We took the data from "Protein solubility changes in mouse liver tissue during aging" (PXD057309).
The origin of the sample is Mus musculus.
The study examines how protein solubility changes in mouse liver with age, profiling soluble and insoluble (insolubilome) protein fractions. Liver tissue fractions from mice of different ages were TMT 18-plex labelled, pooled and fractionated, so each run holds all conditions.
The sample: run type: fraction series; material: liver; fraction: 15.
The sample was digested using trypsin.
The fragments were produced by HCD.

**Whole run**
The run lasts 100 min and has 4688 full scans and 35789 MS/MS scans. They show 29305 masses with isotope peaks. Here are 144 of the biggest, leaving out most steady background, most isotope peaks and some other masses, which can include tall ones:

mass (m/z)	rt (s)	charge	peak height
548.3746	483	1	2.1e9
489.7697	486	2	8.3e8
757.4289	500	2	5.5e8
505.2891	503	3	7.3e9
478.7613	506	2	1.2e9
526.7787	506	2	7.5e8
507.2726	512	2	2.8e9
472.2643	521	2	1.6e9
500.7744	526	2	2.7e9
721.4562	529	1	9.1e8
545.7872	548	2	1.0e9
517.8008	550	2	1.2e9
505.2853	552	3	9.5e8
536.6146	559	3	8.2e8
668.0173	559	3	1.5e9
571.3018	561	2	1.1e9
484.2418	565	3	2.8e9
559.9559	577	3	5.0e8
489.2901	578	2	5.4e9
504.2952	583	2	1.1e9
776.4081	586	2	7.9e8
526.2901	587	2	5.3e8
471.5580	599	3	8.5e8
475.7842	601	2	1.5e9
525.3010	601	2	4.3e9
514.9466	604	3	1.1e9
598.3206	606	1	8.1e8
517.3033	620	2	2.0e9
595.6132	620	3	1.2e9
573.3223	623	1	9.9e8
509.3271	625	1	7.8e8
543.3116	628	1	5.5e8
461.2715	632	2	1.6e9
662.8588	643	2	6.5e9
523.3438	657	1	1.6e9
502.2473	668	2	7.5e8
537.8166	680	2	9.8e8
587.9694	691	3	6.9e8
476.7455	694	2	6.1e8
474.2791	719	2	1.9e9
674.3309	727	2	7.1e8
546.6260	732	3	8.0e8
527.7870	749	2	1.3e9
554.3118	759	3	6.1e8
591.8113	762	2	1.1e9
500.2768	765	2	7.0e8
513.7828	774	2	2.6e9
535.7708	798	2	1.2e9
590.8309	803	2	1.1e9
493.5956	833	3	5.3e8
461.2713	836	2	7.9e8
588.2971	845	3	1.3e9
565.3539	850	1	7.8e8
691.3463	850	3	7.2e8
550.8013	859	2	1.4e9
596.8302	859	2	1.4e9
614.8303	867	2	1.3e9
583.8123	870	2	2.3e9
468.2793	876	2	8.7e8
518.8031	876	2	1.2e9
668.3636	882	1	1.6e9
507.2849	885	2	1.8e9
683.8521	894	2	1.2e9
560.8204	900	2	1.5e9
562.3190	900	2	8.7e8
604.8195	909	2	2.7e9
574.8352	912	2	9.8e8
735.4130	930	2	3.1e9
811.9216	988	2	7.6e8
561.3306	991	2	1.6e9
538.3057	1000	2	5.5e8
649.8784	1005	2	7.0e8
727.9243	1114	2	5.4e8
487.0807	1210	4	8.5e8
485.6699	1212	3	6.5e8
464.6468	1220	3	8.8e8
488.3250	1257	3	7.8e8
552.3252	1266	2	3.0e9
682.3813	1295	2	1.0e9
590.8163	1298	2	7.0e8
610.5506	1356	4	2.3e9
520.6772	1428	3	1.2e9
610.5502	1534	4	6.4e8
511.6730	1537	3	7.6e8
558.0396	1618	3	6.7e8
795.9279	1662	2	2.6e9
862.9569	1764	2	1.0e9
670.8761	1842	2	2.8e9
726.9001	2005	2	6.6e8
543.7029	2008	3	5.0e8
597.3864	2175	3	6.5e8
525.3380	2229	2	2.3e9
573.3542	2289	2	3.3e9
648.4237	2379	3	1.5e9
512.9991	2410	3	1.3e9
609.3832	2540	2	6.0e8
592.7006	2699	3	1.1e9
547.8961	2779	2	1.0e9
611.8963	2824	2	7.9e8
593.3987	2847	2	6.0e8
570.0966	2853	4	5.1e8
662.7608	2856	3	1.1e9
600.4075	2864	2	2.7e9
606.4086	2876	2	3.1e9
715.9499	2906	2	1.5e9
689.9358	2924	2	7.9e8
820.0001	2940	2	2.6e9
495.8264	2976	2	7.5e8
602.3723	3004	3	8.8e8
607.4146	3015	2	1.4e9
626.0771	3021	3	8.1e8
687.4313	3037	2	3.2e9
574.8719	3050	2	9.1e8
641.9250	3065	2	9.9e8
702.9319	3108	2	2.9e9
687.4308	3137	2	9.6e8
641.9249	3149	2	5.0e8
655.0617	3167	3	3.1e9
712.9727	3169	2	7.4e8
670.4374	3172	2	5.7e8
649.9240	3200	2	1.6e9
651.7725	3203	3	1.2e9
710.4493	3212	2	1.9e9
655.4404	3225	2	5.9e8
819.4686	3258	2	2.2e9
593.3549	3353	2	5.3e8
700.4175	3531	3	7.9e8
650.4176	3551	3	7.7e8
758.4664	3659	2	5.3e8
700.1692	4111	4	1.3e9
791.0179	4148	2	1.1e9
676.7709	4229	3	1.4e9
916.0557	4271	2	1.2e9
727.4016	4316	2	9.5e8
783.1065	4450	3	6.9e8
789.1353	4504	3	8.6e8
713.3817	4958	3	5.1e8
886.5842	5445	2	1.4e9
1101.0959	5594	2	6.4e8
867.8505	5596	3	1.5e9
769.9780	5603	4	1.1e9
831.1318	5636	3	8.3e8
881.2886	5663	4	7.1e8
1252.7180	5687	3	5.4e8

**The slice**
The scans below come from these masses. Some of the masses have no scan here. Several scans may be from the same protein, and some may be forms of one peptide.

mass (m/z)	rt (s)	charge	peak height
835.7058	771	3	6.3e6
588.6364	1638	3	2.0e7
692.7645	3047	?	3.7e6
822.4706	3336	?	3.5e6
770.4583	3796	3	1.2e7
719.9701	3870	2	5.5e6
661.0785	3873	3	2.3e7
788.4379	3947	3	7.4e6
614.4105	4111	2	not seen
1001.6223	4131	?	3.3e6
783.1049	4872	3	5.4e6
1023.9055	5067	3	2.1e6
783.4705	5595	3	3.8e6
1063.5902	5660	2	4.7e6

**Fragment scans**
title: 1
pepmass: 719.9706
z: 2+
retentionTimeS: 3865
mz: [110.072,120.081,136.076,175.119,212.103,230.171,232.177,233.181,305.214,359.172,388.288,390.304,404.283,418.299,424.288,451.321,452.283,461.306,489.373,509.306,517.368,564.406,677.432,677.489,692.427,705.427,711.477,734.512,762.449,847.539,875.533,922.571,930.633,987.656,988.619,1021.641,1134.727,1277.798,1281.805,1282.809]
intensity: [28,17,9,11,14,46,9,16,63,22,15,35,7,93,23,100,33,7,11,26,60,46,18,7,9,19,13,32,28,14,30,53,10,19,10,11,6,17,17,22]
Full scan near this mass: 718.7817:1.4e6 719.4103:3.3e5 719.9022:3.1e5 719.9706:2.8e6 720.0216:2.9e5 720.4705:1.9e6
Sequence: (+304.21)-FGPVGILK(+304.21)
Reliability: almost certain, 99%
Interpreted peaks: 451.321 y1; 305.214 intact tag; 564.406 y2; 452.283 b1; 734.512 y4; 875.533 b6; 762.449 b5; 509.306 b2; 424.288 a1; 705.427 b4; 987.656 y7; 677.432 a4; 120.081 imm. F; 847.539 a6; 988.619 b7; 930.633 y6; 677.489 y3

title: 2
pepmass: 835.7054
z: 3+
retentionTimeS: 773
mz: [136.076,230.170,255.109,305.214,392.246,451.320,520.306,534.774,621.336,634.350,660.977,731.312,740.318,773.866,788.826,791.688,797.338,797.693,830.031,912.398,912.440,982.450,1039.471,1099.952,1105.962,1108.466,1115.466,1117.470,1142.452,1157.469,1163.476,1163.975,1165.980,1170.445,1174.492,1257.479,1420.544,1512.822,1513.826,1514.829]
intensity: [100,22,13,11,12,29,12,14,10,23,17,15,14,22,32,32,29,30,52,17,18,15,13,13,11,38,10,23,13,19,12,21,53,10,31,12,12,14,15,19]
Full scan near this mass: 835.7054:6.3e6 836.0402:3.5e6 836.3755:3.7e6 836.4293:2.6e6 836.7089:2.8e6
Sequence: (+304.21)-SQGGYDRYSGGNYRDNYDN
Reliability: highly likely, 90%
Interpreted peaks: 136.076 imm. Y; 830.031 p-NH3+++; 788.826 y13-NH3++; 797.338 y13++; 634.350 b4; 773.866 b12++; 912.440 b6; 982.450 b15-NH3++; 534.774 b7++; 1039.471 b16-NH3++; 1420.544 y12-NH3; 1257.479 y11-NH3; 520.306 b2; 392.246 b1; 305.214 intact tag; 1170.445 y10-NH3

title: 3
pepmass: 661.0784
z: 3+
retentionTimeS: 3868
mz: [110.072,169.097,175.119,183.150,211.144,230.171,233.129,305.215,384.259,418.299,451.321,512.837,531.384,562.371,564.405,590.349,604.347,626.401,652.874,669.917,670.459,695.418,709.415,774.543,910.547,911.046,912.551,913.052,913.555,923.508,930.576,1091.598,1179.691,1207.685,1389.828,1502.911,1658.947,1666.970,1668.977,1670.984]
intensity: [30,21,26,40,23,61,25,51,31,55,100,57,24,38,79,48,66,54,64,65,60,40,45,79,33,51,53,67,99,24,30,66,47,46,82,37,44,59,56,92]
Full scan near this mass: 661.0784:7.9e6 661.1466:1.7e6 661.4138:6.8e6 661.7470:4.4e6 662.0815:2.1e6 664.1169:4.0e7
Sequence: (+304.21)-LIRPYMEPILK(+304.21)
Reliability: almost certain, 99%
Interpreted peaks: 451.321 y1; 774.543 y4; 564.405 y2; 604.347 b7++; 652.874 b8++; 670.459 b3-NH3; 418.299 b1; 305.215 intact tag; 590.349 y7-H2O++; 1179.691 y7-H2O; 1207.685 b7; 709.415 b9++; 384.259 b4-NH3++; 930.576 b5-NH3; 531.384 b2

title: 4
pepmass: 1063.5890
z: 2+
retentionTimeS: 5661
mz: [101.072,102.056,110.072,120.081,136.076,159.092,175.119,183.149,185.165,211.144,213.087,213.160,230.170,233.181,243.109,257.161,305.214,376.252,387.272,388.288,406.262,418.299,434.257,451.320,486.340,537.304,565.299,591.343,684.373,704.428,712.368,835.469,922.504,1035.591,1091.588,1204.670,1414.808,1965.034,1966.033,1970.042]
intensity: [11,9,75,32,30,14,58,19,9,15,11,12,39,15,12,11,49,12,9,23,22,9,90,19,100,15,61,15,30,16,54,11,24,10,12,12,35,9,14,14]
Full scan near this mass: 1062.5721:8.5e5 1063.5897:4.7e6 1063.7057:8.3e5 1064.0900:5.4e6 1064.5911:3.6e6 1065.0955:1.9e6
Sequence: (+304.21)-EMFPIINQFTDVLVR
Reliability: almost certain, 99%
Interpreted peaks: 486.340 y4; 434.257 b1; 565.299 b2; 175.119 y1; 712.368 b3; 305.214 intact tag; 1414.808 y12; 120.081 imm. F; 684.373 a3; 922.504 b5; 406.262 a1; 183.149 PI-CO internal; 211.144 PI internal; 537.304 a2; 243.109 NQ internal; 213.160 VL internal; 1091.588 y9; 1204.670 y10; 101.072 imm. Q; 257.161 y2-NH3; 1035.591 b6; 102.056 imm. E; 185.165 VL-CO internal; 387.272 y3

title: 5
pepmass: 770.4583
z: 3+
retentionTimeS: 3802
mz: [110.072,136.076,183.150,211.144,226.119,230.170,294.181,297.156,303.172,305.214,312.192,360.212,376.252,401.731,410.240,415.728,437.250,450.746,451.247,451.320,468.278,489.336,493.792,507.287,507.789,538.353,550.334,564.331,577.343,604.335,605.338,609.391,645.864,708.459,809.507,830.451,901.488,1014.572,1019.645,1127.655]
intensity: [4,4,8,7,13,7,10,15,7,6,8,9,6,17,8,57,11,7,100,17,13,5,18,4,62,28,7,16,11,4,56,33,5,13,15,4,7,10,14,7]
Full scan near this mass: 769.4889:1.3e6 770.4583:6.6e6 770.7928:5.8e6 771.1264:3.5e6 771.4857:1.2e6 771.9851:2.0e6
Sequence: (+304.21)-YHPQALIYPLTVASK(+304.21)
Reliability: almost certain, 99%
Interpreted peaks: 451.247 b5++; 507.789 b6++; 415.728 b4++; 605.338 b2; 609.391 y3; 538.353 y2; 451.320 y1; 564.331 b7++; 809.507 y5; 297.156 PQA internal; 1019.645 y7; 468.278 b1; 708.459 y4; 226.119 PQ internal; 577.343 a2; 1014.572 b6; 294.181 PLT-H2O internal; 183.150 PL-CO internal; 410.240 PQAL internal; 312.192 PLT internal; 1127.655 b7; 211.144 PL internal; 303.172 b2++; 901.488 b5; 305.214 intact tag; 645.864 b8++; 110.072 imm. H; 136.076 imm. Y; 830.451 b4

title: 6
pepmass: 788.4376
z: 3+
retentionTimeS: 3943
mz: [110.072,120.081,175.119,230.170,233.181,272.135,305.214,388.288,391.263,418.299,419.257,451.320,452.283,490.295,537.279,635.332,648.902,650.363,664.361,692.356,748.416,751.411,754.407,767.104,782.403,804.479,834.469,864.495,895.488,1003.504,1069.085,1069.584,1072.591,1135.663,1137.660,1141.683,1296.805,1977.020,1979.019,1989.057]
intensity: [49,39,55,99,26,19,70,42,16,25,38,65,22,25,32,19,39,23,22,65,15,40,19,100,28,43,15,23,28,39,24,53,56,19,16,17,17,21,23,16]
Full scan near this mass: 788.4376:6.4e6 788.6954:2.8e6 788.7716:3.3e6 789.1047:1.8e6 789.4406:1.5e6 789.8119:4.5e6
Sequence: (+304.21)-NASDM(+15.99)IDK(+304.21)LTLTFNR
Reliability: almost certain, 99%
Interpreted peaks: 767.104 p-CH4SO+++; 305.214 intact tag; 692.356 b4; 175.119 y1; 751.411 y6; 648.902 y8++; 120.081 imm. F; 1003.504 b7-CH4SO; 419.257 b1; 537.279 y4; 490.295 b2; 650.363 y5; 864.495 y7; 664.361 a4; 272.135 y2-NH3; 1296.805 y8; 391.263 a1

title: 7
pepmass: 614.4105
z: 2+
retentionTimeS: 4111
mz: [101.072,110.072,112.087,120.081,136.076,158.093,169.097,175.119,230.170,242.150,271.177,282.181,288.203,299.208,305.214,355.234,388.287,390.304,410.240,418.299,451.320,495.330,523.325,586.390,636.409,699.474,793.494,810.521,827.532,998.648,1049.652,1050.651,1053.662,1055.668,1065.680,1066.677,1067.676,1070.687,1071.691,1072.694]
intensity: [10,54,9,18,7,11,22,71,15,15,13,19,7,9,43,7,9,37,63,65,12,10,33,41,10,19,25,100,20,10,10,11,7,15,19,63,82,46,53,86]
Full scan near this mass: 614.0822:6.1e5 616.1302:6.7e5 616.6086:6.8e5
Sequence: (+304.21)-IPALQILR
Reliability: almost certain, 99%
Interpreted peaks: 810.521 y7; 175.119 y1; 418.299 b1; 410.240 PALQ internal; 305.214 intact tag; 586.390 b3; 390.304 a1; 523.325 PALQI internal; 793.494 y7-NH3; 827.532 b5; 282.181 PAL internal; 699.474 b4; 271.177 y2-NH3; 158.093 y1-NH3; 101.072 imm. Q; 636.409 PALQIL internal; 112.087 imm. R-NH3; 288.203 y2; 355.234 LQI internal

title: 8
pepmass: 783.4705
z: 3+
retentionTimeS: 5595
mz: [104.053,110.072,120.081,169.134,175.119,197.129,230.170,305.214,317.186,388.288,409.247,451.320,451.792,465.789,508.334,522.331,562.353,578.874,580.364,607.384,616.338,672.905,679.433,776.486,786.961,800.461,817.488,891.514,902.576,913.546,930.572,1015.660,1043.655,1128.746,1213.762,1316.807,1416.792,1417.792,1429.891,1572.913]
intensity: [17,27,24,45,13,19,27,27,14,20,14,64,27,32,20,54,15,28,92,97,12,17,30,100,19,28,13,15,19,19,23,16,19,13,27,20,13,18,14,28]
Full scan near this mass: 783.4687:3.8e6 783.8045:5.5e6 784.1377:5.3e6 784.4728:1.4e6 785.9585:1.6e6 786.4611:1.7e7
Sequence: (+304.21)-GRDLAILLGMLDPVEK(+304.21)
Reliability: almost certain, 99%
Interpreted peaks: 776.486 y4; 607.384 b9++; 580.364 y2; 451.320 y1; 522.331 b7++; 169.134 PV-CO internal; 465.789 b6++; 679.433 y3; 1572.913 b12; 578.874 b8++; 800.461 b5-NH3; 305.214 intact tag; 1213.762 b9; 930.572 b6; 1043.655 b7; 786.961 b12++; 902.576 a6; 197.129 PV internal; 913.546 b6-NH3; 672.905 b10++; 104.053 imm. M; 1015.660 a7; 562.353 y2-H2O; 891.514 y5; 409.247 b5++; 317.186 b3++; 817.488 b5; 616.338 b3-NH3

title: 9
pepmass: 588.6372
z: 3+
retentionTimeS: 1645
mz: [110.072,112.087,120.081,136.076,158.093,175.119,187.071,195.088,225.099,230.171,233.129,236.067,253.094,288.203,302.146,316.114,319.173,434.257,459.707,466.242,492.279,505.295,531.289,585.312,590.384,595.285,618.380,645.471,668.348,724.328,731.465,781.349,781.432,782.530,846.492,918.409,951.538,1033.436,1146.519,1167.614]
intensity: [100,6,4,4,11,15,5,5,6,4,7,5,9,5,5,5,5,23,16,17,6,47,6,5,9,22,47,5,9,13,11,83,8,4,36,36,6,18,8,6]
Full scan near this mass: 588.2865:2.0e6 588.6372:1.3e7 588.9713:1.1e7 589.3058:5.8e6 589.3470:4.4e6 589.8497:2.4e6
Sequence: (+304.21)-EALIDHGEEFSGR
Reliability: almost certain, 99%
Interpreted peaks: 110.072 imm. H; 781.349 y7; 618.380 b3; 505.295 b2; 918.409 y8; 846.492 b5; 434.257 b1; 595.285 y5; 1033.436 y9; 466.242 y4; 459.707 y8++; 175.119 y1; 724.328 y6; 731.465 b4; 158.093 y1-NH3; 590.384 a3; 253.094 DH internal; 1146.519 y10; 112.087 imm. R-NH3; 492.279 b6++; 225.099 DH-CO internal; 316.114 GEE internal; 302.146 y3-NH3; 585.312 b8++; 187.071 GE internal; 319.173 y3; 195.088 HG internal; 120.081 imm. F

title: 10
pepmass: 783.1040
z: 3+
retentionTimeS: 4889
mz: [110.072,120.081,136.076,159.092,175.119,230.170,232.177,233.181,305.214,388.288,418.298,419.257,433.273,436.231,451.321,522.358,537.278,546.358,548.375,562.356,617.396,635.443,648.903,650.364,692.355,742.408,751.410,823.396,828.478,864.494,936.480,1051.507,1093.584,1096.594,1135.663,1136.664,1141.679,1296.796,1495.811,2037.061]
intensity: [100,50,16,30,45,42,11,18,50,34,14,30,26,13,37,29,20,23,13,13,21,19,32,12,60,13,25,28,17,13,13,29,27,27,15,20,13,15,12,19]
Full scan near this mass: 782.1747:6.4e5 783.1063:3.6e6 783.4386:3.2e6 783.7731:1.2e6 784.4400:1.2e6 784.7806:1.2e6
Relative to scan 6, the neutral mass is about 16.00 Da lighter. The peaks in common include scan 6's b4, y1, y4, y5, y6, y7, y8 and y8++.
Sequence: (+304.21)-NASDMIDK(+304.21)LTLTFNR
Reliability: almost certain, 99%
Interpreted peaks: 692.355 b4; 305.214 intact tag; 120.081 imm. F; 175.119 y1; 648.903 y8++; 419.257 b1; 1051.507 b7; 823.396 b5; 751.410 y6; 537.278 y4; 828.478 y11++; 1296.796 y8; 742.408 b8++; 936.480 b6; 436.231 y3; 864.494 y7; 650.364 y5

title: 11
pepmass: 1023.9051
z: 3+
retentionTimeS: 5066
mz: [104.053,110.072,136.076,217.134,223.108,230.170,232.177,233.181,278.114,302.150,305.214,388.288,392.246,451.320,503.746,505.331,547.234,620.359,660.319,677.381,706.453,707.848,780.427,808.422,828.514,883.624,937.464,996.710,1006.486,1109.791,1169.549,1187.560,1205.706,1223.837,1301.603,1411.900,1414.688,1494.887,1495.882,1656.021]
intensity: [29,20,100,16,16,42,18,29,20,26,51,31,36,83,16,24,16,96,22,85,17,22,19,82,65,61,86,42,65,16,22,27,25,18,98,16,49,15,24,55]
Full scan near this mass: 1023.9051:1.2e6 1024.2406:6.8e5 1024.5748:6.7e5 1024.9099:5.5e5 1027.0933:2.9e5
Sequence: (+304.21)-SLDGMESYNLPFGMNIIK(+304.21)K(+304.21)
Reliability: almost certain, 99%
Interpreted peaks: 136.076 imm. Y; 1301.603 b9; 620.359 b3; 937.464 b6; 677.381 b4; 451.320 y1; 808.422 b5; 1006.486 b7-H2O; 828.514 y9++; 883.624 y2; 1656.021 y9; 305.214 intact tag; 1414.688 b10; 996.710 y3; 392.246 b1; 104.053 imm. M; 1187.560 b8; 302.150 PFG internal; 505.331 b2; 1169.549 b8-H2O; 660.319 PFGMNI internal; 278.114 YN internal; 780.427 a5; 1223.837 y5; 706.453 y7++; 547.234 PFGMN internal; 1109.791 y4; 1411.900 y7

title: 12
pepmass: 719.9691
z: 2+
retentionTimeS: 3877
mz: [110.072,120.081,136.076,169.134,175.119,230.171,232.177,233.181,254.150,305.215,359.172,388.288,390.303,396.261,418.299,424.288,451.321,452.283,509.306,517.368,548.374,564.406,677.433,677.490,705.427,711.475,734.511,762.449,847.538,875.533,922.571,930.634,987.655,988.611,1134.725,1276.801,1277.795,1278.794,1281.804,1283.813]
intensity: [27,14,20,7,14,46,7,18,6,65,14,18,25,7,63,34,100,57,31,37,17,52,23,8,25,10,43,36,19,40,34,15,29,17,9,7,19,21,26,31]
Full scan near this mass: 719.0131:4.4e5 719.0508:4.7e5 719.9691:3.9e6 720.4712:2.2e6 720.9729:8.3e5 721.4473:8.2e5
The same precursor as scan 1 and at about the same time. The peaks in common include that scan's b6, b7, y1, y2, y3, y4, y6 and y7.
Sequence: (+304.21)-FGPVGILK(+304.21)
Reliability: almost certain, 99%
Interpreted peaks: 451.321 y1; 305.215 intact tag; 452.283 b1; 564.406 y2; 734.511 y4; 875.533 b6; 762.449 b5; 424.288 a1; 509.306 b2; 987.655 y7; 705.427 b4; 677.433 a4; 847.538 a6; 988.611 b7; 930.634 y6; 120.081 imm. F; 677.490 y3; 254.150 GPV internal

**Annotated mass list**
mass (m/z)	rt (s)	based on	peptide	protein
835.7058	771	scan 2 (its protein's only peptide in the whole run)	(+304.21)-SQGGYDRYSGGNYRDNYDN	Rbm3 (rests on one peptide)
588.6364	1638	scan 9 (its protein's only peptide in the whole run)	(+304.21)-EALIDHGEEFSGR	Cyp2c38 (or a close relative) (rests on one peptide)
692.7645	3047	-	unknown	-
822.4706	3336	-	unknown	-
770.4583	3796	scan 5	(+304.21)-YHPQALIYPLTVASK(+304.21)	Mtor
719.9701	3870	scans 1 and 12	(+304.21)-FGPVGILK(+304.21)	Cyp3a13
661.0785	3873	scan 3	(+304.21)-LIRPYMEPILK(+304.21)	Mtor
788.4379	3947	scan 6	(+304.21)-NASDM(+15.99)IDK(+304.21)LTLTFNR	Atp5f1c
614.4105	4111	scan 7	(+304.21)-IPALQILR	Ptcd3
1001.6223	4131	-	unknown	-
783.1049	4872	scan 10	(+304.21)-NASDMIDK(+304.21)LTLTFNR	Atp5f1c
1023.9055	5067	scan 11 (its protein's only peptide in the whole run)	(+304.21)-SLDGMESYNLPFGMNIIK(+304.21)K(+304.21)	Slc23a2 (rests on one peptide)
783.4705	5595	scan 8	(+304.21)-GRDLAILLGMLDPVEK(+304.21)	Prdx6
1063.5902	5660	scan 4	(+304.21)-EMFPIINQFTDVLVR	Cyp3a13

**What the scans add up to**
- Scans 1, 4 and 12: 2 peptides of Cytochrome P450 3A13 (Cyp3a13, Q64464). These scans cover residues 108-115 and 144-158 of its 503 residues.
- Scans 3 and 5: 2 peptides of Serine/threonine-protein kinase mTOR (Mtor, Q9JLN9). These scans cover residues 767-777 and 1967-1981 of its 2549 residues.